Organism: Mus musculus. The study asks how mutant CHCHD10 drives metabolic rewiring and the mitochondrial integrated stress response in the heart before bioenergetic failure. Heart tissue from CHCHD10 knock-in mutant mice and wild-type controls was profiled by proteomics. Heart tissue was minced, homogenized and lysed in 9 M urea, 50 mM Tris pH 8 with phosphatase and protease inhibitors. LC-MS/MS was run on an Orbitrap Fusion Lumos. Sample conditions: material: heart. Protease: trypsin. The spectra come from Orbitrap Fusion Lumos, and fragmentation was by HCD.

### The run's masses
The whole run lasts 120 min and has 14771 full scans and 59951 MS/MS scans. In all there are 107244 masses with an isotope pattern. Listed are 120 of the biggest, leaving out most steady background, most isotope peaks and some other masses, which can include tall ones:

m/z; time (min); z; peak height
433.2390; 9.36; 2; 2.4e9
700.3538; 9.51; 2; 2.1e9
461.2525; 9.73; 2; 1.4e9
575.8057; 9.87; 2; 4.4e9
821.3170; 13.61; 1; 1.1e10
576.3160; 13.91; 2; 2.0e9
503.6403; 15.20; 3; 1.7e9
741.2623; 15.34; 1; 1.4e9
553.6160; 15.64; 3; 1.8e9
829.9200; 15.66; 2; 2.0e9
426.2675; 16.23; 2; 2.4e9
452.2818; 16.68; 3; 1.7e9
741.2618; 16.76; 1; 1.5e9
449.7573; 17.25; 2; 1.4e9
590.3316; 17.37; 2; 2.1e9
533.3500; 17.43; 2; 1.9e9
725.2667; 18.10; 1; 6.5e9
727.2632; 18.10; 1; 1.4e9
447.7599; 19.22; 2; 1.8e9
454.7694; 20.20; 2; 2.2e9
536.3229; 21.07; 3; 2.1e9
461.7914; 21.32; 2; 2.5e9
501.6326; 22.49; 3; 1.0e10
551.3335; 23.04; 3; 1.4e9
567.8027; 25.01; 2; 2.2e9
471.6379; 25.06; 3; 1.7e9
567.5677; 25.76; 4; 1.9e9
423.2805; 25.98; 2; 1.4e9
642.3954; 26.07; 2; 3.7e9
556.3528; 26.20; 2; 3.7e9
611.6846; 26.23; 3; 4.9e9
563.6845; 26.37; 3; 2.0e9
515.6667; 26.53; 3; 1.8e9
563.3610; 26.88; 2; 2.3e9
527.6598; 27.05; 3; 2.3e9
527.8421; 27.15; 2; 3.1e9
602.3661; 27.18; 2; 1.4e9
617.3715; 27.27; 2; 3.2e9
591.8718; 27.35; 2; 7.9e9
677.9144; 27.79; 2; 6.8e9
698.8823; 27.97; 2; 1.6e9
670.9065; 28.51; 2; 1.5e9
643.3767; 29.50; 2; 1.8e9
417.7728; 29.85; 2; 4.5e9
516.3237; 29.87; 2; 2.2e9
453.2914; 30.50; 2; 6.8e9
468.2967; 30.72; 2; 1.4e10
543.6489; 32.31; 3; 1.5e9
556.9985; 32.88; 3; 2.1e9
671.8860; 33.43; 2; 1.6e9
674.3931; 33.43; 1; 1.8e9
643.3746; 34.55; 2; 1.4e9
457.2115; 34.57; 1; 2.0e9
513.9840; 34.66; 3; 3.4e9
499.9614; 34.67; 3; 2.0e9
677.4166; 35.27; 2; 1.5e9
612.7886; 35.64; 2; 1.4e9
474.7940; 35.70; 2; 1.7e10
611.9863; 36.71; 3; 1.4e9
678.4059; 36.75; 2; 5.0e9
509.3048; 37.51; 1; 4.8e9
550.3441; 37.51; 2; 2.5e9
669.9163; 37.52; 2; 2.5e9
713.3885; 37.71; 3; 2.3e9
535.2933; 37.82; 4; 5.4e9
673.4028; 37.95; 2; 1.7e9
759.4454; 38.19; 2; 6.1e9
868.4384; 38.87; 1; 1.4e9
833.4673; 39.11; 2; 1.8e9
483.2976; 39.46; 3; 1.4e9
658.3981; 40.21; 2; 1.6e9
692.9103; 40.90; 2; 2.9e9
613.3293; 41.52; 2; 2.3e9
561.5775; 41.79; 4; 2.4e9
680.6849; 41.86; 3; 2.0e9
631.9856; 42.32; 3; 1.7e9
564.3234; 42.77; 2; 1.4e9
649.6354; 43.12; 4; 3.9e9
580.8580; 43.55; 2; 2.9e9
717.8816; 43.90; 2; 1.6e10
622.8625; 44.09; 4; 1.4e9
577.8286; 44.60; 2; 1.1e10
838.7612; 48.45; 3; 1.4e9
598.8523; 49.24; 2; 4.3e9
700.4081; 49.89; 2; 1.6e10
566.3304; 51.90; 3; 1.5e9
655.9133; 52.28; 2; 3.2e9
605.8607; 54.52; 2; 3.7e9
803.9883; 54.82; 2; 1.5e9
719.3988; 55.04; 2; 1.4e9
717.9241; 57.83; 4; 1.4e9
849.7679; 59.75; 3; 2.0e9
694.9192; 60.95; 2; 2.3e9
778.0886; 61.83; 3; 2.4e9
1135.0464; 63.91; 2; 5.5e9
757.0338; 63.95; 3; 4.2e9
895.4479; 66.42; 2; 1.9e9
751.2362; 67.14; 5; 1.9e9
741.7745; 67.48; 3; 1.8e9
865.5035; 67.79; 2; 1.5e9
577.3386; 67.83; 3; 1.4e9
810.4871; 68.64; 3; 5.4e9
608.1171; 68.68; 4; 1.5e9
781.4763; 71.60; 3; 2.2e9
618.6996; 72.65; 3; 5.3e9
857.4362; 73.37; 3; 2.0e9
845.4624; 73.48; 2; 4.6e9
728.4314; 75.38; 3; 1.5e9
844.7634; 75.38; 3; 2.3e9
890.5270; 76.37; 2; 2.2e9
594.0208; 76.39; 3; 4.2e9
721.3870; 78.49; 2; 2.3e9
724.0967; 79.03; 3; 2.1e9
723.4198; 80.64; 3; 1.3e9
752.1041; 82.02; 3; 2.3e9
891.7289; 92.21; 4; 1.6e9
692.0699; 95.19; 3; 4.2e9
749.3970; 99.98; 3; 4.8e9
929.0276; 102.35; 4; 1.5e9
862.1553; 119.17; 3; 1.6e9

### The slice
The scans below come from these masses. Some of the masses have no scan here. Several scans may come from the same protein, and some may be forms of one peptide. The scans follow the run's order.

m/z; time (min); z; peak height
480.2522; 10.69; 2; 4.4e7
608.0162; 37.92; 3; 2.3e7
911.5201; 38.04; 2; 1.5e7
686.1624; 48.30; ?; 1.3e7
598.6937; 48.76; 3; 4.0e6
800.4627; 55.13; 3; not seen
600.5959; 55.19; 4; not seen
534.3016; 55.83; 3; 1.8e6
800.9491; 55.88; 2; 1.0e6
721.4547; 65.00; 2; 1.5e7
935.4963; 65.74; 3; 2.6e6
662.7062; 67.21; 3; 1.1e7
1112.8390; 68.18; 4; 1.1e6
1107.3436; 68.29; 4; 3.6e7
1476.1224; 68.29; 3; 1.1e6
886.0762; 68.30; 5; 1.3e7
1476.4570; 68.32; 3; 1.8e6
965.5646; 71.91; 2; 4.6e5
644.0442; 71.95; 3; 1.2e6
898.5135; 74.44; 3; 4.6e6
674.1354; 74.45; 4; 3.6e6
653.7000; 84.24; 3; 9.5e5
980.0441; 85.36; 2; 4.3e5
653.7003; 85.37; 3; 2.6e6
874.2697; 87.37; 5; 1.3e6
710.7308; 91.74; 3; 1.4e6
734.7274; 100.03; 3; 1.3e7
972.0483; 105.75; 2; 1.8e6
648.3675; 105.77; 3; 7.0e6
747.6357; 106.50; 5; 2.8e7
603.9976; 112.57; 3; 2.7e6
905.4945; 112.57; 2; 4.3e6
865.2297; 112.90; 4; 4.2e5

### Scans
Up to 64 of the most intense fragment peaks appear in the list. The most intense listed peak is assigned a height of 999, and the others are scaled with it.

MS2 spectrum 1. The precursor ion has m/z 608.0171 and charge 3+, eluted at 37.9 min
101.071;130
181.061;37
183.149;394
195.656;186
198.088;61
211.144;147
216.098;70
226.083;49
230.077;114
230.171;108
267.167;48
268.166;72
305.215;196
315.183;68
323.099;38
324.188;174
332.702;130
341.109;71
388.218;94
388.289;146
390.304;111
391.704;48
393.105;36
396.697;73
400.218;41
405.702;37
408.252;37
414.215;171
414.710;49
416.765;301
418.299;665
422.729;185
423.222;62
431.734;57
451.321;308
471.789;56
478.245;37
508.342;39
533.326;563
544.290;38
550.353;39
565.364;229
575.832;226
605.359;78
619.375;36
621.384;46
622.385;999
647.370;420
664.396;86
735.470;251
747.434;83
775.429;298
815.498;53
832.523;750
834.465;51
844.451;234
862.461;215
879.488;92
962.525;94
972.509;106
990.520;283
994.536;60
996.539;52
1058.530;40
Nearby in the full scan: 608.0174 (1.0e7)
Match: (tmtpro)-IDNQSQPLGNK(tmtpro)
Confidence: 99%
Lower-ranked matches: nothing close
Source protein: Tropomodulin-1 (Tmod1, P49813)
Peak annotations:
ion	m/z
y3+	622.39
y5+	832.52
b1+	418.30
b2+	533.33
b3+	647.37
PL-CO internal	183.15
y1+	451.32
y5++	416.77
b4+	775.43
b6+	990.52
y4+	735.47
b5-H2O+	844.45
y2+	565.36
b5+	862.46
cleaved tag	305.22
PL internal	211.14
Q immonium	101.07
DN internal	230.08
a1+	390.30
b6-H2O+	972.51
a6+	962.53
a4+	747.43
y3-NH3+	605.36
PLG internal	268.17
QS internal	216.10
QS-H2O internal	198.09
y5-NH3+	815.50
a5+	834.47
y5-NH3++	408.25
a3+	619.38

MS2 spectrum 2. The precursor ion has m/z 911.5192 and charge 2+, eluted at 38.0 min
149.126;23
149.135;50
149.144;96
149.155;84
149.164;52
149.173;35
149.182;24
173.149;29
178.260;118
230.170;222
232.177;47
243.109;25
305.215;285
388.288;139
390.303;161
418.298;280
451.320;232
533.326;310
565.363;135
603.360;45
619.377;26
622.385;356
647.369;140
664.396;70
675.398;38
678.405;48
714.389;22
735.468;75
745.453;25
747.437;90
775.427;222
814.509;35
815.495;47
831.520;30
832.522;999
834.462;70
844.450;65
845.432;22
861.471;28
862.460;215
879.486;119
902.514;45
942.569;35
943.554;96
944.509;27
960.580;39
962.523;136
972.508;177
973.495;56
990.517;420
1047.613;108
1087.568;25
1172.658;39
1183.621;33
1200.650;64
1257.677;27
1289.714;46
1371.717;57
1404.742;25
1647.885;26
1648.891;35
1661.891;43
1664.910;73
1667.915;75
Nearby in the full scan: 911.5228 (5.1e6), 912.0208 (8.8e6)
Same neutral mass as scan 1, at another charge and at about the same time. Recurring here: that scan's b4+, b5+, b6+, y1+, y2+, y3+, y4+ and y5+.
Match: (tmtpro)-IDNQSQPLGNK(tmtpro)
Confidence: 99%
Lower-ranked matches: nothing close
Source protein: Tropomodulin-1 (Tmod1, P49813)
Peak annotations:
ion	m/z
y5+	832.52
b6+	990.52
y3+	622.39
b2+	533.33
cleaved tag	305.22
b1+	418.30
y1+	451.32
b4+	775.43
b5+	862.46
b6-H2O+	972.51
a1+	390.30
b3+	647.37
a6+	962.52
y2+	565.36
y7+	1047.61
y6-NH3+	943.55
a4+	747.44
y4+	735.47
a5+	834.46
b5-H2O+	844.45
b8+	1200.65
b10+	1371.72
b6-NH3+	973.50
y5-NH3+	815.50
y9+	1289.71
parent-H2O++	902.51
y6+	960.58
a8+	1172.66
b8-NH3+	1183.62
b9+	1257.68
a3+	619.38
y10+	1404.74
NQ internal	243.11
b7+	1087.57
b5-NH3+	845.43

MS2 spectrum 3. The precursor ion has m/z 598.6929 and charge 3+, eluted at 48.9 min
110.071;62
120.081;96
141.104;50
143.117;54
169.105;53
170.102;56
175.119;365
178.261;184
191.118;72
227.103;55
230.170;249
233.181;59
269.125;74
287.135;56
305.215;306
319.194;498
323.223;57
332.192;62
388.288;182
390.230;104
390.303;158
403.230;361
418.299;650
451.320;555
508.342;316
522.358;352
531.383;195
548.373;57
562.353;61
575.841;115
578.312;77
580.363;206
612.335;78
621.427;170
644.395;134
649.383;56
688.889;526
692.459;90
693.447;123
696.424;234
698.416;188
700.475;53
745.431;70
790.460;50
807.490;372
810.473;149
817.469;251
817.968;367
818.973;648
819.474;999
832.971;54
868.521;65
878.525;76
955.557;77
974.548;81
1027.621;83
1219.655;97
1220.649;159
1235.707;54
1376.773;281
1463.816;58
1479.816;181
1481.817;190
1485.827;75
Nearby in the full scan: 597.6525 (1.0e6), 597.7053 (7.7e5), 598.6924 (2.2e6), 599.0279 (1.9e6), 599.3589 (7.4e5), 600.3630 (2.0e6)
Match: (tmtpro)-LPEVTK(tmtpro)DVER
Confidence: 90%
Lower-ranked matches: nothing close
Source protein: Serpin H1 (Serpinh1, P19324)
Peak annotations:
ion	m/z
b1+	418.30
y9++	688.89
y1+	175.12
y3+	403.23
cleaved tag	305.22
y9+	1376.77
b7++	696.42
a1+	390.30
b9++	810.47
b3+	644.40
y7++	575.84
PEVTK(tmtpro)D internal	974.55
TK(tmtpro)D internal	649.38
y2-NH3+	287.14

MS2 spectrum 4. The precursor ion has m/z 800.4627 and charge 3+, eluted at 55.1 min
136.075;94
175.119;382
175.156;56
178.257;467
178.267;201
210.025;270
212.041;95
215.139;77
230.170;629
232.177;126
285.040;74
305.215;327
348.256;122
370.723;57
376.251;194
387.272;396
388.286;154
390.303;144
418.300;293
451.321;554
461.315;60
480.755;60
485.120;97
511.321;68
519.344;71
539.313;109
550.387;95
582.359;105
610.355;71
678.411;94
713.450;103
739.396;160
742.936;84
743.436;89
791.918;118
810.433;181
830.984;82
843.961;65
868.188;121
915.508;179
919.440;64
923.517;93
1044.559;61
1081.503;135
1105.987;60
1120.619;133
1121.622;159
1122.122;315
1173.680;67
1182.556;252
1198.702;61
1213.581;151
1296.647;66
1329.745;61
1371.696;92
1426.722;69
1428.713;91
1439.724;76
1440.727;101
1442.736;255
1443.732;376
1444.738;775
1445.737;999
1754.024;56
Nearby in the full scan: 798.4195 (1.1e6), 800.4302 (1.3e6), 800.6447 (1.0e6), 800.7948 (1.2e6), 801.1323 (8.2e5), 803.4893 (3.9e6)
Match: (tmtpro)-AYAEALK(tmtpro)EN(deam)SYVK(tmtpro)
Confidence: 95%
Lower-ranked matches: nothing close
Source protein: Tropomodulin-1 (Tmod1, P49813)
Peak annotations:
ion	m/z
y1+	451.32
cleaved tag	305.22
b1+	376.25
b5+	810.43
y5+	915.51
b4+	739.40
a1+	348.26
b9-NH3++	791.92
b2+	539.31
a3+	582.36
y3+	713.45
y2+	550.39
b7++	678.41
Y immonium	136.08
b6+	923.52
b8++ 13C	743.44
b8++	742.94
y9++	830.98
b3+	610.36
a2+	511.32
b10++	843.96
y6+	1044.56

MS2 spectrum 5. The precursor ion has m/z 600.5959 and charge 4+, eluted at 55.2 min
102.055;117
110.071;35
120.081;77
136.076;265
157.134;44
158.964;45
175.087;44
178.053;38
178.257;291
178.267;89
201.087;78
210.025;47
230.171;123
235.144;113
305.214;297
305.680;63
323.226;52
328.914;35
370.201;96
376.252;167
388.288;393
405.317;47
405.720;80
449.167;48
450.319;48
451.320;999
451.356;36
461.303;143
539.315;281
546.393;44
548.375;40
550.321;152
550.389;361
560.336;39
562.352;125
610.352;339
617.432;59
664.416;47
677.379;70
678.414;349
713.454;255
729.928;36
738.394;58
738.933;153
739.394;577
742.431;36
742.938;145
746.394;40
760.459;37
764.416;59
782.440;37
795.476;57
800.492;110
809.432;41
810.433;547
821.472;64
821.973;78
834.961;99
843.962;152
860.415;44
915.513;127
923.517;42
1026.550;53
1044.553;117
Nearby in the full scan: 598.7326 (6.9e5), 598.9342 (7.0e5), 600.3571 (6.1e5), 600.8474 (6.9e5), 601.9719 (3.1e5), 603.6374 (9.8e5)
Same neutral mass as scan 4, in a different charge state and at about the same time. The peaks in common include that scan's b7++, b8++, b10++, y1+, y2+, y3+, y5+ and y6+.
Match: (tmtpro)-AYAEALK(tmtpro)EN(deam)SYVK(tmtpro)
Confidence: 99%
Lower-ranked matches: nothing close
Source protein: Tropomodulin-1 (Tmod1, P49813)
Peak annotations:
ion	m/z
y1+	451.32
b4+	739.39
b5+	810.43
y2+	550.39
b7++	678.41
b3+	610.35
cleaved tag	305.21
b2+	539.32
Y immonium	136.08
y3+	713.45
b1+	376.25
y7++	738.93
b10++	843.96
b8++	742.94
y5+	915.51
K(tmtpro)E internal	562.35
E immonium	102.06
y6+	1044.55
y4+	800.49
b10-H2O++	834.96
AE internal	201.09
K(tmtpro)EN(deam) internal	677.38
ALK(tmtpro) internal	617.43
K(tmtpro)EN(deam)S internal	764.42
y8++	795.48
y6-H2O+	1026.55
LK(tmtpro) internal	546.39
b6+	923.52
a5+	782.44
y7-H2O++	729.93

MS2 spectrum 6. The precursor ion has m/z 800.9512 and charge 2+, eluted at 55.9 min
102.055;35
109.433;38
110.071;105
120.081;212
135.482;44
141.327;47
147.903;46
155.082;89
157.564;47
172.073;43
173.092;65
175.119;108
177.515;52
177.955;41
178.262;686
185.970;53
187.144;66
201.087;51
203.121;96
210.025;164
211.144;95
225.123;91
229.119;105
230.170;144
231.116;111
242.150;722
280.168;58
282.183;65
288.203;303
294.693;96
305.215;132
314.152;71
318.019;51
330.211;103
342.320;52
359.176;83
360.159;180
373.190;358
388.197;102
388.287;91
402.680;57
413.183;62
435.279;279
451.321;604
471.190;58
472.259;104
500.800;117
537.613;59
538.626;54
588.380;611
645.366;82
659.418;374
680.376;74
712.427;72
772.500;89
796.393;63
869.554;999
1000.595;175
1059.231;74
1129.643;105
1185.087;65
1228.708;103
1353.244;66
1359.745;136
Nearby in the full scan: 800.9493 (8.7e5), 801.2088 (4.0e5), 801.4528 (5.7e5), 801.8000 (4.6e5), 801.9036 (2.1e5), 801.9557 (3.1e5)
Match: LQMVEMPLAHK(tmtpro)
Confidence: 99%
Lower-ranked matches: nothing close
Source protein: Serpin H1 (Serpinh1, P19324)
Peak annotations:
ion	m/z
y5+	869.55
b2+	242.15
y2+	588.38
y1+	451.32
y3+	659.42
b3+	373.19
y5++	435.28
MVE internal	360.16
y6+	1000.60
y9+	1359.75
cleaved tag	305.22
y6++	500.80
MV internal	231.12
H immonium	110.07
VE internal	229.12
y7+	1129.64
b4+	472.26
y8+	1228.71
MV-CO internal	203.12
PL internal	211.14
b2-NH3+	225.12
y4+	772.50
QMV internal	359.18
y9++	680.38
PLA internal	282.18
E immonium	102.06

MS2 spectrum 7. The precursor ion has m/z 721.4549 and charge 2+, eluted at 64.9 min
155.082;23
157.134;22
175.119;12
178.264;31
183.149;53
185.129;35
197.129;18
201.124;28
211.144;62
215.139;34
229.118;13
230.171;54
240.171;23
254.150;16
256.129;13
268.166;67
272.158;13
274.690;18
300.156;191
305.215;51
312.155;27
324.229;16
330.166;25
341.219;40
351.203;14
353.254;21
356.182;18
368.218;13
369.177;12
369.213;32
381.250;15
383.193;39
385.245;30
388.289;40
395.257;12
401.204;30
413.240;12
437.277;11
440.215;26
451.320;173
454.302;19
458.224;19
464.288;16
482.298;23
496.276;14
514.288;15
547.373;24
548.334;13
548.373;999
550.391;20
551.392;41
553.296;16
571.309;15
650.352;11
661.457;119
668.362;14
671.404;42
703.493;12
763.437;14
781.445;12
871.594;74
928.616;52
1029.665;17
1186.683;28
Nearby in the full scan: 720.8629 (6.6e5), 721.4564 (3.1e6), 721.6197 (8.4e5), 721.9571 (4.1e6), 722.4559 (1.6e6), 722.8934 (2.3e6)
Match: LADLTGPIIPK(tmtpro)
Confidence: 99%
Lower-ranked matches: nothing close
Source protein: Tropomodulin-1 (Tmod1, P49813)
Peak annotations:
ion	m/z
y2+	548.37
b3+	300.16
y1+	451.32
y3+	661.46
y5+	871.59
GPI internal	268.17
PI internal	211.14
PI-CO internal	183.15
y6+	928.62
cleaved tag	305.22
b2+	185.13
LT internal	215.14
LTGP internal	369.21
ADLT internal	401.20
a4+	385.25
DL-CO internal	201.12
DLT-H2O internal	312.16
DLT internal	330.17
GP internal	155.08
a2+	157.13
LT-H2O internal	197.13
y7+	1029.67
b6-H2O+	553.30
PII internal	324.23
b5+	514.29
GPII internal	381.25
b6+	571.31
b8-H2O+	763.44
b5-H2O+	496.28
b7+	668.36
DL internal	229.12
TGP internal	256.13
a3+	272.16
b4+	413.24
b8+	781.45
b7-H2O+	650.35

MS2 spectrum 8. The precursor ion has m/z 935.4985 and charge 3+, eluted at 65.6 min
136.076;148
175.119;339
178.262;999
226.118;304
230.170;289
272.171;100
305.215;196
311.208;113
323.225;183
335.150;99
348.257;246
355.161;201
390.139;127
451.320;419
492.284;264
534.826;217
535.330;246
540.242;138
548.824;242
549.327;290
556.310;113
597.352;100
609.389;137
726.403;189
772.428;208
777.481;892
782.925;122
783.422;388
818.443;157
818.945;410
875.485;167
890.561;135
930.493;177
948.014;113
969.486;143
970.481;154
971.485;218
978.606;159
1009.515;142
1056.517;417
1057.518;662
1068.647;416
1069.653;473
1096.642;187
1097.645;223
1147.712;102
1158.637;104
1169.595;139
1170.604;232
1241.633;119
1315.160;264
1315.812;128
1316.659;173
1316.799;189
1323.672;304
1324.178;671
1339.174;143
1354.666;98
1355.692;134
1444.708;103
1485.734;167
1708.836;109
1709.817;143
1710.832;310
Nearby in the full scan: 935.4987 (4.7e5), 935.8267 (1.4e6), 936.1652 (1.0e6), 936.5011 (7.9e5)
Match: (tmtpro)-SGRPSPPIPQENAISGYSLLTC(cam)R
Confidence: 90%
Lower-ranked matches: nothing close
Source protein: Plasma kallikrein (Klkb1, P26262)
Peak annotations:
ion	m/z
a8+ 13C	1069.65
y9+	1056.52
a8+	1068.65
y1+	175.12
b8++ 13C	549.33
b7++	492.28
b8++	548.82
b8+ 13C	1097.65
b5-NH3+	772.43
cleaved tag	305.22
b8+	1096.64
b13++	818.44
y8+ 13C	970.48
Y immonium	136.08
y8+	969.49
y10+	1169.60
b12++	782.93
y15+	1708.84
b9++	597.35
y2+	335.15

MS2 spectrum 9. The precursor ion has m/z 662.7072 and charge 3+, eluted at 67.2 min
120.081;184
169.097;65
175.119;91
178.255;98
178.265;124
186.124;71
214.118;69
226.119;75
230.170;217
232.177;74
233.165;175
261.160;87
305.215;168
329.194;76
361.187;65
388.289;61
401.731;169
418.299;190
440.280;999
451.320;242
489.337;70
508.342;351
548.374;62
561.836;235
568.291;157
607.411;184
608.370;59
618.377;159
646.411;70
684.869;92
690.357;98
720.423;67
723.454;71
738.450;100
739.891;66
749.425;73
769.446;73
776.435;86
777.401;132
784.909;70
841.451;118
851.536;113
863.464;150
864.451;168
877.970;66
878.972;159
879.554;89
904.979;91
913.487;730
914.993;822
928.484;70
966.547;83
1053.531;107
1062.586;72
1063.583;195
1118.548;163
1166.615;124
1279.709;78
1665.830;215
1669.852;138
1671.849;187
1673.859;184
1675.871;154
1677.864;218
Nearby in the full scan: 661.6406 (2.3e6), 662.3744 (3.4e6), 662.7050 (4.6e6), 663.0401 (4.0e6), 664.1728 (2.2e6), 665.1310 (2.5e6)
Match: (tmtpro)-LAEMDRDLMVGK(tmtpro)
Confidence: 99%
Lower-ranked matches: nothing close
Source protein: Protein LZIC (Lzic, Q8K3C3)
Peak annotations:
ion	m/z
y2+	508.34
y1+	451.32
y7++	561.84
b1+	418.30
y3+	607.41
cleaved tag	305.22
b5+	864.45
b7-NH3+	1118.55
b3+	618.38
b7++	568.29
y5+	851.54
y4+	738.45
b9++	690.36
y9++	684.87
b4+	749.43
b2+	489.34
y11++	784.91
b10++	739.89

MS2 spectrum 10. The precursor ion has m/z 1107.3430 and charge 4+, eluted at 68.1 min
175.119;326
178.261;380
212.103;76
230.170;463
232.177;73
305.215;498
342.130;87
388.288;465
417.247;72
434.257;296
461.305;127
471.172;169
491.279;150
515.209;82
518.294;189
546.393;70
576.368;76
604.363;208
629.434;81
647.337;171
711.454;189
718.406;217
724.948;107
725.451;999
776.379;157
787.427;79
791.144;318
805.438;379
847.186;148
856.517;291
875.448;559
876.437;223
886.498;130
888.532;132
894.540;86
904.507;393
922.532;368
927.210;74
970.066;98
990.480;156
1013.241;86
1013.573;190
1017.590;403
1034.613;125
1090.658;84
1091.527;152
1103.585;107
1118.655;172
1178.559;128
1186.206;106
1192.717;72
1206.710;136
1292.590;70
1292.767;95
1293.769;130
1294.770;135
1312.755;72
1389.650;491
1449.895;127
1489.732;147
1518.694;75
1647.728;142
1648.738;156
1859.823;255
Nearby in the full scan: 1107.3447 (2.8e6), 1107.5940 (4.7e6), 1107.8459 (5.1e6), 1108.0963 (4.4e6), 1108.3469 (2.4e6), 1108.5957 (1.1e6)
Match: (tmtpro)-EGLNSVIK(tmtpro)PTQYK(tmtpro)PVPDEEPNSTDVEETLER
Confidence: 99%
Lower-ranked matches: nothing close
Source protein: Tropomodulin-1 (Tmod1, P49813)
Peak annotations:
ion	m/z
b8++	725.45
y7+	875.45
cleaved tag	305.22
y12+	1389.65
b7+	1017.59
b6+	904.51
b5+	805.44
PTQYK(tmtpro) internal	922.53
y1+	175.12
b13+++	791.14
b1+	434.26
b15+++	856.52
y16+	1859.82
b4+	718.41
b3+	604.36
b19+++ 13C	1013.57
y4+	518.29
y5+	647.34
PDEE internal	471.17
y6+	776.38
y14+ 13C	1648.74
y8+	990.48
y9+	1091.53
b2+	491.28
y14+	1647.73
b11++	888.53
b6-H2O+	886.50
y10+	1178.56
b8+	1449.90
b13++	1186.21
b12++	970.07
PDE internal	342.13
b19+++	1013.24
PNSTD internal	515.21
K(tmtpro)PV internal	629.43
b5-H2O+	787.43
a3+	576.37
PN internal	212.10
y13+	1518.69
b17+++	927.21
y3+	417.25
y11+	1292.59
IK(tmtpro) internal	546.39

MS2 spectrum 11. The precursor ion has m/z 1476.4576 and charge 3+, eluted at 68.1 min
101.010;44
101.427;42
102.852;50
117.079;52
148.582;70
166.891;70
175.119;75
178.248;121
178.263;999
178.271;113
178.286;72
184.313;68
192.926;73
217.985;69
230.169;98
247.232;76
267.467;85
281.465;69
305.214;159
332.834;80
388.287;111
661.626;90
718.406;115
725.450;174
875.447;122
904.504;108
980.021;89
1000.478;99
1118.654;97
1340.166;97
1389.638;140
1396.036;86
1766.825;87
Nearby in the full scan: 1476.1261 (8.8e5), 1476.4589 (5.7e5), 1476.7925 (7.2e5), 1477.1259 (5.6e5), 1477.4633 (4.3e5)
Match: (tmtpro)-EGLNSVIK(tmtpro)PTQYK(tmtpro)PVPDEEPNSTDVEETLER isolated at M+1
Confidence: 60%
Lower-ranked matches: nothing close
Source protein: Tropomodulin-1 (Tmod1, P49813), if the peptide is right
Peak annotations:
ion	m/z
b8++	725.45
cleaved tag	305.21
y12+	1389.64
y7+	875.45
b4+	718.41
b6+	904.50
y1+	175.12

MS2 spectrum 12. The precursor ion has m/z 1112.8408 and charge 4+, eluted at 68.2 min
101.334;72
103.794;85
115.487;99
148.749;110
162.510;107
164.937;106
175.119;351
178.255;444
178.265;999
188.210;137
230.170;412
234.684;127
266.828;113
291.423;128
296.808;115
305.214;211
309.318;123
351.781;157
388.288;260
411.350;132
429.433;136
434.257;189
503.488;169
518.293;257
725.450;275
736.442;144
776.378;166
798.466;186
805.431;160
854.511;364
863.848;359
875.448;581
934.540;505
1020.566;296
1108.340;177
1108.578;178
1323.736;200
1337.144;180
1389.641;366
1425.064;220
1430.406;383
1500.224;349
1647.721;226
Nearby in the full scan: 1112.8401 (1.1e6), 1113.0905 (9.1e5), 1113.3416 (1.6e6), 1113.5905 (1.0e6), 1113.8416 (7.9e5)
Match: unidentified

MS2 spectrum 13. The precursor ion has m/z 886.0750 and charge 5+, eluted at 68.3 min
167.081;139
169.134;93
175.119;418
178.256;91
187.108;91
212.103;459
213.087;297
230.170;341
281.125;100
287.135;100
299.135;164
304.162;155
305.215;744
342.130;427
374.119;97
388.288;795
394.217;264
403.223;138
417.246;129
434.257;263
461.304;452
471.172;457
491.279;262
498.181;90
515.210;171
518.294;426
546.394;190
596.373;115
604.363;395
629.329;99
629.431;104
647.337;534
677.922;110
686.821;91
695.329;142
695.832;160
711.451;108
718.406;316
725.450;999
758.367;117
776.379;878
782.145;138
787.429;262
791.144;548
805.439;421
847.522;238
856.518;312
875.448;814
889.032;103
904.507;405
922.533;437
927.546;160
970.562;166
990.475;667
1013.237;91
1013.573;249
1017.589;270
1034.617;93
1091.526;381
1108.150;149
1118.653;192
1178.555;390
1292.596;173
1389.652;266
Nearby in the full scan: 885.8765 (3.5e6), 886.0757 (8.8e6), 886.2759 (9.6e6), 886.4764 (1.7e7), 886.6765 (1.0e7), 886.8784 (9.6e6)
The same neutral mass as scan 10, at another charge and at about the same time. The peaks in common include that scan's y5+, y6+, y7+, y8+, y9+, y10+, y11+ and y12+.
Match: (tmtpro)-EGLNSVIK(tmtpro)PTQYK(tmtpro)PVPDEEPNSTDVEETLER
Confidence: 99%
Lower-ranked matches: nothing close
Source protein: Tropomodulin-1 (Tmod1, P49813)
Peak annotations:
ion	m/z
b8++	725.45
y6+	776.38
y7+	875.45
cleaved tag	305.22
y8+	990.48
b13+++	791.14
y5+	647.34
PN internal	212.10
PDEE internal	471.17
PTQYK(tmtpro) internal	922.53
PDE internal	342.13
y4+	518.29
b5+	805.44
y1+	175.12
b6+	904.51
b3+	604.36
y10+	1178.56
y9+	1091.53
b4+	718.41
b15+++	856.52
PD internal	213.09
b7+	1017.59
y12+	1389.65
b1+	434.26
b5-H2O+	787.43
b2+	491.28
b19+++ 13C	1013.57
IK(tmtpro) internal	546.39
y11+	1292.60
PNSTD internal	515.21
PNS internal	299.14
y12++ 13C	695.83
y2+	304.16
y12++	695.33
y3+	417.25
y6-H2O+	758.37
YK(tmtpro) internal	596.37
K(tmtpro)PV internal	629.43
PNS-H2O internal	281.13
y2-NH3+	287.14
y5-H2O+	629.33
DEE internal	374.12
y12-NH3++	686.82
b19+++	1013.24
SV internal	187.11

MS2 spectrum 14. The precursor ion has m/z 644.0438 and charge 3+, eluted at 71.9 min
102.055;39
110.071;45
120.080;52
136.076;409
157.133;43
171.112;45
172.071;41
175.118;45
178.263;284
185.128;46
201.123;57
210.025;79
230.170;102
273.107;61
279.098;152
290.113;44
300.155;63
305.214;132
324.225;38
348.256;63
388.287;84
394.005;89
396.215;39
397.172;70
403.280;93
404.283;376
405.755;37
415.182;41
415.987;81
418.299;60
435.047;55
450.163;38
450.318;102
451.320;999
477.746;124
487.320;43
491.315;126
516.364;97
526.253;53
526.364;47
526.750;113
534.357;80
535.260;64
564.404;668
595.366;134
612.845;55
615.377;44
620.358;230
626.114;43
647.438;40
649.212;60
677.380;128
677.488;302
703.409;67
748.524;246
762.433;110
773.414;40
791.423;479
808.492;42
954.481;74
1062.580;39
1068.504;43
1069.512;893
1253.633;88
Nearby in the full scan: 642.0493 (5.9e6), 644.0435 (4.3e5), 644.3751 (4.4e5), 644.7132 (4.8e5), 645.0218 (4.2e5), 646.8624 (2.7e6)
Match: (tmtpro)-VSEGNYDIALIK(tmtpro)
Confidence: 99%
Lower-ranked matches: nothing close
Source protein: Plasma kallikrein (Klkb1, P26262)
Peak annotations:
ion	m/z
y1+	451.32
b7+	1069.51
y2+	564.40
b5+	791.42
Y immonium	136.08
b1+	404.28
y3+	677.49
y4+	748.52
b3+	620.36
YD internal	279.10
cleaved tag	305.21
b4+	677.38
b2+	491.32
b9+	1253.63
b6+	954.48
DIA internal	300.16
IA internal	185.13
IA-CO internal	157.13
GN internal	172.07
b5-H2O+	773.41
E immonium	102.06
GNYD internal	450.16

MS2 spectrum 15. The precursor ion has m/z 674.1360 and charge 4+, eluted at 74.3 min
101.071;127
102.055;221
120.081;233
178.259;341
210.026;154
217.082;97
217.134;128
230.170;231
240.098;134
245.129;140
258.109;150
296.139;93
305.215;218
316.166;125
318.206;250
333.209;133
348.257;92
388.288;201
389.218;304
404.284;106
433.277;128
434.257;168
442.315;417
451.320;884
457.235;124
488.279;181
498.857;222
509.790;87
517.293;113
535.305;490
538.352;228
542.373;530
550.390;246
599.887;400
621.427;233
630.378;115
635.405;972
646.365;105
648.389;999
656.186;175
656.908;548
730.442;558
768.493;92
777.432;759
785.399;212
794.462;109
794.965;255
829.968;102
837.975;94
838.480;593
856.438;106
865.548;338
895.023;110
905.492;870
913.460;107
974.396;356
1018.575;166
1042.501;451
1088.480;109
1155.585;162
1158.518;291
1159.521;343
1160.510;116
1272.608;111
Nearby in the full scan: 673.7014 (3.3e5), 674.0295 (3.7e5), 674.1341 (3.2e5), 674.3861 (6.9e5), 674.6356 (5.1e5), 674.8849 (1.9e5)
Match: (tmtpro)-ETLEQLSEFNDSLK(tmtpro)K(tmtpro)
Confidence: 99%
Lower-ranked matches: nothing close
Source protein: Protein LZIC (Lzic, Q8K3C3)
Peak annotations:
ion	m/z
b3+	648.39
y1+	451.32
b5+	905.49
b4+	777.43
y9++	838.48
y7++	730.44
y6++	656.91
y4++	542.37
b2+	535.31
y2++	442.32
y5++	599.89
y8++	794.97
F immonium	120.08
y3++	498.86
E immonium	102.06
cleaved tag	305.22
b1+	434.26
b6+	1018.58
EQ internal	258.11
EQ-H2O internal	240.10
Q immonium	101.07
b3-H2O+	630.38
b2-H2O+	517.29
y10++	895.02
y9-NH3++	829.97
SE internal	217.08

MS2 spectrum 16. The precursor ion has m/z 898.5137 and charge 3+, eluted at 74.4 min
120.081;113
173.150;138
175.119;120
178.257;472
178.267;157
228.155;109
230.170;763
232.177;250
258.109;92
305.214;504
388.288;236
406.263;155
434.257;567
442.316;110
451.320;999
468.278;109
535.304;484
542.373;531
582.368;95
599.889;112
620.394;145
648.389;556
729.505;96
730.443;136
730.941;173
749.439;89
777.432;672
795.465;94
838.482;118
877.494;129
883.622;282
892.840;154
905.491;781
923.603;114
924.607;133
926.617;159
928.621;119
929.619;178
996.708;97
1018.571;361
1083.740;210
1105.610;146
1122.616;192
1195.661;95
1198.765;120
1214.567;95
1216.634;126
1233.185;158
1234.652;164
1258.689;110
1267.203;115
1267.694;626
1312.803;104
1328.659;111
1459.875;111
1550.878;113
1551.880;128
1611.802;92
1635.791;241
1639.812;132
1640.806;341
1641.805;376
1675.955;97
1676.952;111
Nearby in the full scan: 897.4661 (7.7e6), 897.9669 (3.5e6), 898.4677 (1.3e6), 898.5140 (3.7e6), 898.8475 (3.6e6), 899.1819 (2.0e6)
Same neutral mass as scan 15, at another charge and at about the same time. Shared peaks include scan 15's b5+, b6+, y1+, y2++, y4++, y5++, y7++ and y9++.
Match: (tmtpro)-ETLEQLSEFNDSLK(tmtpro)K(tmtpro)
Confidence: 99%
Lower-ranked matches: nothing close
Source protein: Protein LZIC (Lzic, Q8K3C3)
Peak annotations:
ion	m/z
y1+	451.32
b5+	905.49
b4+	777.43
b1+	434.26
b3+	648.39
y4++	542.37
cleaved tag	305.21
b2+	535.30
b6+	1018.57
y2+	883.62
y4+	1083.74
y7++ 13C	730.94
b8+	1234.65
a1+	406.26
parent-NH3+++	892.84
b7+	1105.61
a3+	620.39
y7++	730.44
a5+	877.49
b8-H2O+	1216.63
y5+	1198.77
y9++	838.48
F immonium	120.08
y5++	599.89
y9+ 13C	1676.95
y7+	1459.88
y2++	442.32
y6+	1312.80
y3+	996.71
y9+	1675.96
EQ internal	258.11
a4+	749.44

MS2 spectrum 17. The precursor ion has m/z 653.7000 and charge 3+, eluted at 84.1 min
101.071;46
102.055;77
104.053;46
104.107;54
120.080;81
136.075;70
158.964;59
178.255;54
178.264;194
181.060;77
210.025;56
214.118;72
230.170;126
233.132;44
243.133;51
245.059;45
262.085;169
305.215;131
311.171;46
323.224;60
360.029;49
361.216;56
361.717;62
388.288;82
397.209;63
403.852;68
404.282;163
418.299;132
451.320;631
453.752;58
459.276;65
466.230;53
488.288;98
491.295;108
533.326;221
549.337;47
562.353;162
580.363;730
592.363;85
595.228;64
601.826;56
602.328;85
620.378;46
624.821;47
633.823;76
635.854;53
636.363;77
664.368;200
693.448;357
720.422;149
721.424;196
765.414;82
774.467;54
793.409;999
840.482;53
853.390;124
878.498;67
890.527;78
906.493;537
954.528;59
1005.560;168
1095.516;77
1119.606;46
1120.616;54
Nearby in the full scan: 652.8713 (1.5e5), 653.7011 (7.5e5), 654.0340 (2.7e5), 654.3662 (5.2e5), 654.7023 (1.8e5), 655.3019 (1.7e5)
Match: (tmtpro)-VEMEIVNM(ox)LEK(tmtpro)
Confidence: 99%
Lower-ranked matches: nothing close
Source protein: Tropomodulin-1 (Tmod1, P49813)
Peak annotations:
ion	m/z
b4+	793.41
y2+	580.36
y1+	451.32
b5+	906.49
y3+	693.45
b2+	533.33
b3+	664.37
NM(ox) internal	262.09
b6+	1005.56
b1+	404.28
y2-H2O+	562.35
cleaved tag	305.22
a4+	765.41
y5-CH4SO+	890.53
E immonium	102.06
VN internal	214.12
a5+	878.50
y5+	954.53
b7+ 13C	1120.62
y4+	840.48
EI internal	243.13
M immonium	104.05
b7+	1119.61

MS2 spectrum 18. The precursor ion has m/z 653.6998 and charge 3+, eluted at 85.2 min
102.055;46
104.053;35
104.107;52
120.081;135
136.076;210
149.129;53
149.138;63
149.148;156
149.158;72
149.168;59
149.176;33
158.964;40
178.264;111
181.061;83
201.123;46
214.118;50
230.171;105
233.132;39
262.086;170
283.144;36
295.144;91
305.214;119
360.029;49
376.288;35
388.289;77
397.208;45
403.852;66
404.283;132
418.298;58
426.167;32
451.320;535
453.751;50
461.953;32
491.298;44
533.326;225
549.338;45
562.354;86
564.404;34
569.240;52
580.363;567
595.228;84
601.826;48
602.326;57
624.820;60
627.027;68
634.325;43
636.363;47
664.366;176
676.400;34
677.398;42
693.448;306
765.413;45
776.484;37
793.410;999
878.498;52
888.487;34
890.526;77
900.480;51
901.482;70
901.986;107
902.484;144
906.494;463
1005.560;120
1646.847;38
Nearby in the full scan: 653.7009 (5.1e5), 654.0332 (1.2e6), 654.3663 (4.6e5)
Same precursor as scan 17. The peaks in common include scan 17's b2+, b3+, b4+, b5+, b6+, y1+, y2+ and y3+.
Match: (tmtpro)-VEMEIVNM(ox)LEK(tmtpro)
Confidence: 99%
Lower-ranked matches: nothing close
Source protein: Tropomodulin-1 (Tmod1, P49813)
Peak annotations:
ion	m/z
b4+	793.41
y2+	580.36
y1+	451.32
b5+	906.49
y3+	693.45
b2+	533.33
b3+	664.37
NM(ox) internal	262.09
b1+	404.28
b6+	1005.56
cleaved tag	305.21
y2-H2O+	562.35
y5-CH4SO+	890.53
a5+	878.50
VN internal	214.12
E immonium	102.06
a4+	765.41
y4-CH4SO+	776.48
a1+	376.29
M immonium	104.05
b5-H2O+	888.49

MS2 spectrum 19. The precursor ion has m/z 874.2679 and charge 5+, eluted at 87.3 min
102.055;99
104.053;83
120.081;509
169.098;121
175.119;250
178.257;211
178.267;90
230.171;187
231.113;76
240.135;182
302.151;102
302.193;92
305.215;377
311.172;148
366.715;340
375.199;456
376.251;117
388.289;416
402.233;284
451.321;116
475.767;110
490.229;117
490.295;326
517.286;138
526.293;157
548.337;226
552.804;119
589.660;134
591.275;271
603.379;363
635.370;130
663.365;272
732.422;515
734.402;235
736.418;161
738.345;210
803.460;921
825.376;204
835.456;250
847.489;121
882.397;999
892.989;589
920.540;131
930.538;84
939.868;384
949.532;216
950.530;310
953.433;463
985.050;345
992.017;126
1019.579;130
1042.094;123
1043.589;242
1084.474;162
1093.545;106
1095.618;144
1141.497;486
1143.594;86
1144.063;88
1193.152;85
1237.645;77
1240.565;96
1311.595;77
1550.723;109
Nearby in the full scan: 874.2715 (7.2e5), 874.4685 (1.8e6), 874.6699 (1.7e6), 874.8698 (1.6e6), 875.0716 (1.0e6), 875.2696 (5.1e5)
Match: (tmtpro)-ANLEAFTADK(tmtpro)DIAITSDK(tmtpro)PAAAVGMAGSFTDAER
Confidence: 99%
Lower-ranked matches: nothing close
Source protein: Kinesin-1 heavy chain (Kif5b, Q61768)
Peak annotations:
ion	m/z
y8+	882.40
b5+	803.46
b11++	892.99
b4+	732.42
F immonium	120.08
y11+	1141.50
y9+	953.43
y3+	375.20
b18+++	939.87
cleaved tag	305.22
b3+	603.38
b13++	985.05
b2+	490.30
b6+	950.53
DK(tmtpro)D internal	663.37
y5+	591.28
y1+	175.12
ADK(tmtpro)D internal	734.40
DK(tmtpro) internal	548.34
b12++	949.53
y6+	738.35
y7+	825.38
PAA internal	240.14
y10+	1084.47
TSDK(tmtpro) internal	736.42
PAAA internal	311.17
SDK(tmtpro) internal	635.37
b21+++	1019.58
y17++	992.02
PA internal	169.10
y4+	490.23
b1+	376.25
y16+	1550.72
E immonium	102.06
y12+	1240.57
b17++	1193.15
M immonium	104.05
b9+	1237.65
y13+	1311.60

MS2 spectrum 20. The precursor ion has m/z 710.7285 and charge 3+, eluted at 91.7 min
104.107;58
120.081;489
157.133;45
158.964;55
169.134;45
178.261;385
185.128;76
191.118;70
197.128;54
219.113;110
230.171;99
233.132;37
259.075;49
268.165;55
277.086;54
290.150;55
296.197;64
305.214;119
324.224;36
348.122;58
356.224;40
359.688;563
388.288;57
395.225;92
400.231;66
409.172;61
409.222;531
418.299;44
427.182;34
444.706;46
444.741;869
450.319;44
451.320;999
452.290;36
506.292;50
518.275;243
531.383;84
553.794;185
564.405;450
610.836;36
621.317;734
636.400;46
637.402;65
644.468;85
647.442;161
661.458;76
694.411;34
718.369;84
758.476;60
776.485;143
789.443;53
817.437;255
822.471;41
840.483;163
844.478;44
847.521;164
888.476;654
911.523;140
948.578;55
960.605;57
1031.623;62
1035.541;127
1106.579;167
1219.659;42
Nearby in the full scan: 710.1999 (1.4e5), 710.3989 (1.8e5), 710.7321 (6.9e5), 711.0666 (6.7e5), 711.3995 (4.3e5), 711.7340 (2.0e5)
Match: (tmtpro)-SNDPVAFALAEM(ox)LK(tmtpro)
Confidence: 99%
Lower-ranked matches: nothing close
Source protein: Tropomodulin-1 (Tmod1, P49813)
Peak annotations:
ion	m/z
y1+	451.32
b3+	621.32
b6+	888.48
F immonium	120.08
y2+	564.41
b5+	817.44
b8+	1106.58
y5-CH4SO+	847.52
y4+	840.48
y3-CH4SO+	647.44
y4-CH4SO+	776.49
y5+	911.52
b7+	1035.54
cleaved tag	305.21
AF internal	219.11
b4+	718.37
AL internal	185.13
AF-CO internal	191.12
AEM(ox) internal	348.12
y6-CH4SO+	960.61
PVA internal	268.17
AFA internal	290.15
PV internal	197.13
EM(ox) internal	277.09
a5+	789.44
b2+	506.29
EM(ox)-H2O internal	259.08
PV-CO internal	169.13
AL-CO internal	157.13
b9+	1219.66
y4-H2O+	822.47
y3++	356.22
y3-CH4SO++	324.22
y3-NH3+	694.41

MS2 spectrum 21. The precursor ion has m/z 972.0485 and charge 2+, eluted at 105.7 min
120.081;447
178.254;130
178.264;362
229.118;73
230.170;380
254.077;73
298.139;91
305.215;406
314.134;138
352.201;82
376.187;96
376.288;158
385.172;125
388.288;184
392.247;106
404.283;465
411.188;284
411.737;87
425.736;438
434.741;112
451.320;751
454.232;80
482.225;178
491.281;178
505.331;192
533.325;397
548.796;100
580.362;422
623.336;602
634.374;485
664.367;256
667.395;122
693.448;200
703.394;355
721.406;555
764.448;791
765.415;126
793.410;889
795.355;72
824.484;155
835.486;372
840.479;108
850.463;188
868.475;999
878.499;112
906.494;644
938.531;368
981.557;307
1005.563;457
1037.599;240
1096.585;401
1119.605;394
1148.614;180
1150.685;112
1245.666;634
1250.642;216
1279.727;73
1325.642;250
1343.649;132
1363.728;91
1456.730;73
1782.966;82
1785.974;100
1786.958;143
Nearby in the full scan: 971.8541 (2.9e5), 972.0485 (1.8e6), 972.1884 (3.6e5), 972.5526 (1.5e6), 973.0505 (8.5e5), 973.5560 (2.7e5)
Compared with scan 18, this peptide measures about 16.00 Da lighter. Recurring here: that scan's b2+, b3+, b4+, b5+, b6+, y1+, y2+ and y3+.
Match: (tmtpro)-VEMEIVNMLEK(tmtpro)
Confidence: 99%
Lower-ranked matches: nothing close
Source protein: Tropomodulin-1 (Tmod1, P49813)
Peak annotations:
ion	m/z
b4+	793.41
y1+	451.32
b5+	906.49
b1+	404.28
b6+	1005.56
y2+	580.36
cleaved tag	305.22
b2+	533.33
b7+	1119.61
y5+	938.53
b3+	664.37
y6+	1037.60
b8+	1250.64
y3+	693.45
a2+	505.33
a1+	376.29
y4+	824.48
a4+	765.42
y7+	1150.69
a5+	878.50
b9+	1363.73
y8+	1279.73
Probable second peptide in the scan: (tmtpro)-SLESFLDC(cam)SLVLPPTDAPSEK(tmtpro) (3+), giving b3+ 634.37, y3+ 667.40, b4+ 721.41, y4+ 764.45, y5+ 835.49, b5+ 868.48, b6+ 981.56, b7+ 1096.59, y8+ 1148.61, y9+ 1245.67, b9+ 1343.65, b10+ 1456.73

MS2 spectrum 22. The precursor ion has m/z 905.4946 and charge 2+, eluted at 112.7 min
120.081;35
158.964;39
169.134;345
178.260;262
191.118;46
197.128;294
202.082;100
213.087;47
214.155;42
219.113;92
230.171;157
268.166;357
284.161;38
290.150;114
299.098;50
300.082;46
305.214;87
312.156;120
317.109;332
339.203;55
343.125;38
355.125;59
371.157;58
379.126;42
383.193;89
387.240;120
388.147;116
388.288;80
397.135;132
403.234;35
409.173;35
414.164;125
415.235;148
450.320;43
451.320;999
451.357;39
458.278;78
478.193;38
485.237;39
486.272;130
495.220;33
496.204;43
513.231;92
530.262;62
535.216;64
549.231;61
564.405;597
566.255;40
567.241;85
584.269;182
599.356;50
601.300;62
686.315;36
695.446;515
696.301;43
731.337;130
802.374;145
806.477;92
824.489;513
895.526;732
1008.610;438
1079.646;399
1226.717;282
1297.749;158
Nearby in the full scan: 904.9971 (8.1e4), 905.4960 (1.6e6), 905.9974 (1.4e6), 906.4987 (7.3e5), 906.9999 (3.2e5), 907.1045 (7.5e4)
Match: SNDPVAFALAEMLK(tmtpro)
Confidence: 99%
Lower-ranked matches: nothing close
Source protein: Tropomodulin-1 (Tmod1, P49813)
Peak annotations:
ion	m/z
y1+	451.32
y5+	895.53
y2+	564.41
y3+	695.45
y4+	824.49
y6+	1008.61
y7+	1079.65
PVA internal	268.17
PV-CO internal	169.13
b3+	317.11
PV internal	197.13
y8+	1226.72
b6+	584.27
y9+	1297.75
PVAF internal	415.24
b8+	802.37
b4-NH3+	397.14
PVAFA internal	486.27
b7+	731.34
b4+	414.16
DPV internal	312.16
AFA internal	290.15
b2+	202.08
b5+	513.23
y4-H2O+	806.48
AF internal	219.11
DPVA internal	383.19
cleaved tag	305.21
b6-NH3+	567.24
b3-H2O+	299.10
PVAFAL internal	599.36
DP internal	213.09
b3-NH3+	300.08
AF-CO internal	191.12
b5-NH3+	496.20
b6-H2O+	566.26
a5+	485.24
AFAL internal	403.23
F immonium	120.08
b5-H2O+	495.22

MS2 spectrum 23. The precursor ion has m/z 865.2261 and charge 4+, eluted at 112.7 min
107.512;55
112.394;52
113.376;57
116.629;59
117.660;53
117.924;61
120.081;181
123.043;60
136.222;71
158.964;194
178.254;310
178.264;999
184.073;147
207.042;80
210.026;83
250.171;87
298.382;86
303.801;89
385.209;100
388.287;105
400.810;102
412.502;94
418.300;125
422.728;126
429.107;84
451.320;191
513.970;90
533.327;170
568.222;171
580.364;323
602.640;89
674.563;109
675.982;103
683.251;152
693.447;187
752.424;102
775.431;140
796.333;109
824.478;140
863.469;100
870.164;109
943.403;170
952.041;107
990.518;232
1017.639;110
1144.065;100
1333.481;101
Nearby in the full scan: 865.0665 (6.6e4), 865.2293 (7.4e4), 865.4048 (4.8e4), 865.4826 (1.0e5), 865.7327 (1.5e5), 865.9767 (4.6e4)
Relative to scan 17, this peptide measures about 1498.80 Da heavier. The peaks in common include that scan's y1+, y2+ and y3+.
Match: (tmtpro)-IDNQSQPLGNK(tmtpro)VEM(ox)EIVNMLEK(tmtpro)
Confidence: 75%
Lower-ranked matches: (tmtpro)-IDNQSQPLGNK(tmtpro)VEMEIVNM(ox)LEK(tmtpro) (15%)
The site of the modification is ambiguous.
Source protein: Tropomodulin-1 (Tmod1, P49813)
Peak annotations (top candidate):
ion	m/z
y2+	580.36
b6+	990.52
y1+	451.32
y3+	693.45
b2+	533.33
b4+	775.43
y4+	824.48
b1+	418.30
b12++	952.04

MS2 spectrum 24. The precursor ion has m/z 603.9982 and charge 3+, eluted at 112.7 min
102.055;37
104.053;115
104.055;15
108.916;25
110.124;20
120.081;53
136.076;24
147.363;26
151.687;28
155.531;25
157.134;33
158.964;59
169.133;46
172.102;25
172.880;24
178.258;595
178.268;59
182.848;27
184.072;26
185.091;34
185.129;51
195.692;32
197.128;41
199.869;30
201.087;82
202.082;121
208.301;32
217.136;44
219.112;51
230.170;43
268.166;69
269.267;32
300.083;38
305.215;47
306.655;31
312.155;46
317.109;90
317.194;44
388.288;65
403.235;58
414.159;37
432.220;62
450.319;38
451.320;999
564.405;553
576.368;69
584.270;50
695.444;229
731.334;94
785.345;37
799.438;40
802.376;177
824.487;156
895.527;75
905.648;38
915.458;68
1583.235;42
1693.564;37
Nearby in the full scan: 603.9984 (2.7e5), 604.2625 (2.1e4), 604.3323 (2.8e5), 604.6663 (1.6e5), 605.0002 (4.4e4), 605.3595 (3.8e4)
Same neutral mass as scan 22, at another charge and at about the same time. Recurring here: scan 22's b6+, b7+, b8+, y1+, y2+, y3+, y4+ and y5+.
Match: SNDPVAFALAEMLK(tmtpro)
Confidence: 99%
Lower-ranked matches: nothing close
Source protein: Tropomodulin-1 (Tmod1, P49813)
Peak annotations:
ion	m/z
y1+	451.32
y2+	564.41
y3+	695.44
b8+	802.38
y4+	824.49
b2+	202.08
M immonium	104.05
b7+	731.33
b3+	317.11
AE internal	201.09
y5+	895.53
PVA internal	268.17
b9+	915.46
AFAL internal	403.24
F immonium	120.08
AL internal	185.13
AF internal	219.11
b6+	584.27
cleaved tag	305.22
PV-CO internal	169.13
DPV internal	312.16
PV internal	197.13
b3-NH3+	300.08
b4+	414.16
b8-NH3+	785.35
E immonium	102.06
AL-CO internal	157.13
b2-H2O+	184.07

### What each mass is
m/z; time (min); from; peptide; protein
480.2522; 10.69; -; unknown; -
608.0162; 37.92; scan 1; (tmtpro)-IDNQSQPLGNK(tmtpro); Tmod1
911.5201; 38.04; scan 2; (tmtpro)-IDNQSQPLGNK(tmtpro); Tmod1
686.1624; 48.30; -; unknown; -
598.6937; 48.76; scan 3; (tmtpro)-LPEVTK(tmtpro)DVER; Serpinh1
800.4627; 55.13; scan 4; (tmtpro)-AYAEALK(tmtpro)EN(deam)SYVK(tmtpro); Tmod1
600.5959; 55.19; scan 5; (tmtpro)-AYAEALK(tmtpro)EN(deam)SYVK(tmtpro); Tmod1
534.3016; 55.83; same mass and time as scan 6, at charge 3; LQMVEMPLAHK(tmtpro); Serpinh1
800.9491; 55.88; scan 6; LQMVEMPLAHK(tmtpro); Serpinh1
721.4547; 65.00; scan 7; LADLTGPIIPK(tmtpro); Tmod1
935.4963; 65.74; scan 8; (tmtpro)-SGRPSPPIPQENAISGYSLLTC(cam)R; Klkb1
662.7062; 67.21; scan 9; (tmtpro)-LAEMDRDLMVGK(tmtpro); Lzic
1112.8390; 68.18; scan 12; unknown; -
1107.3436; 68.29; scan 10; (tmtpro)-EGLNSVIK(tmtpro)PTQYK(tmtpro)PVPDEEPNSTDVEETLER; Tmod1
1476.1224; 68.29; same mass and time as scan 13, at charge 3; (tmtpro)-EGLNSVIK(tmtpro)PTQYK(tmtpro)PVPDEEPNSTDVEETLER; Tmod1
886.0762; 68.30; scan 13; (tmtpro)-EGLNSVIK(tmtpro)PTQYK(tmtpro)PVPDEEPNSTDVEETLER; Tmod1
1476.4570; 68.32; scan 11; (tmtpro)-EGLNSVIK(tmtpro)PTQYK(tmtpro)PVPDEEPNSTDVEETLER isolated at M+1 (uncertain); Tmod1, if the peptide is right
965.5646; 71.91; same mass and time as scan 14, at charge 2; (tmtpro)-VSEGNYDIALIK(tmtpro); Klkb1
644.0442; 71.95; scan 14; (tmtpro)-VSEGNYDIALIK(tmtpro); Klkb1
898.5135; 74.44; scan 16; (tmtpro)-ETLEQLSEFNDSLK(tmtpro)K(tmtpro); Lzic
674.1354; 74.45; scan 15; (tmtpro)-ETLEQLSEFNDSLK(tmtpro)K(tmtpro); Lzic
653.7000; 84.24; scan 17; (tmtpro)-VEMEIVNM(ox)LEK(tmtpro); Tmod1
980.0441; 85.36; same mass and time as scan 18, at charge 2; (tmtpro)-VEMEIVNM(ox)LEK(tmtpro); Tmod1
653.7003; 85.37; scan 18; (tmtpro)-VEMEIVNM(ox)LEK(tmtpro); Tmod1
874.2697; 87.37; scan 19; (tmtpro)-ANLEAFTADK(tmtpro)DIAITSDK(tmtpro)PAAAVGMAGSFTDAER; Kif5b
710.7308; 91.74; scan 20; (tmtpro)-SNDPVAFALAEM(ox)LK(tmtpro); Tmod1
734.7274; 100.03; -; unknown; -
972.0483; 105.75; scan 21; (tmtpro)-VEMEIVNMLEK(tmtpro); Tmod1
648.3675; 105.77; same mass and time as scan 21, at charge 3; (tmtpro)-VEMEIVNMLEK(tmtpro); Tmod1
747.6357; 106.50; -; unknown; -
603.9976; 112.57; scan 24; SNDPVAFALAEMLK(tmtpro); Tmod1
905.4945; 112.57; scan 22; SNDPVAFALAEMLK(tmtpro); Tmod1
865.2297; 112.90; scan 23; (tmtpro)-IDNQSQPLGNK(tmtpro)VEM(ox)EIVNMLEK(tmtpro) (site uncertain); Tmod1

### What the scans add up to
- Scans 1, 2, 4, 5, 7, 10, 13, 17, 18, 20, 21, 22, 23 and 24: 7 peptides of Tropomodulin-1 (Tmod1, P49813). These scans cover residues 159-189, 215-227, 236-249, 287-308 and 344-354 of its 359 residues. Scan 11 may belong here too.
- Scans 3 and 6: 2 peptides of Serpin H1 (Serpinh1, P19324). These scans cover residues 184-193 and 252-262 of its 417 residues.
- Scans 8 and 14: 2 peptides of Plasma kallikrein (Klkb1, P26262). These scans cover residues 263-285 and 477-488 of its 638 residues.
- Scans 9, 15 and 16: 2 peptides of Protein LZIC (Lzic, Q8K3C3). These scans cover residues 48-62 and 110-121 of its 190 residues.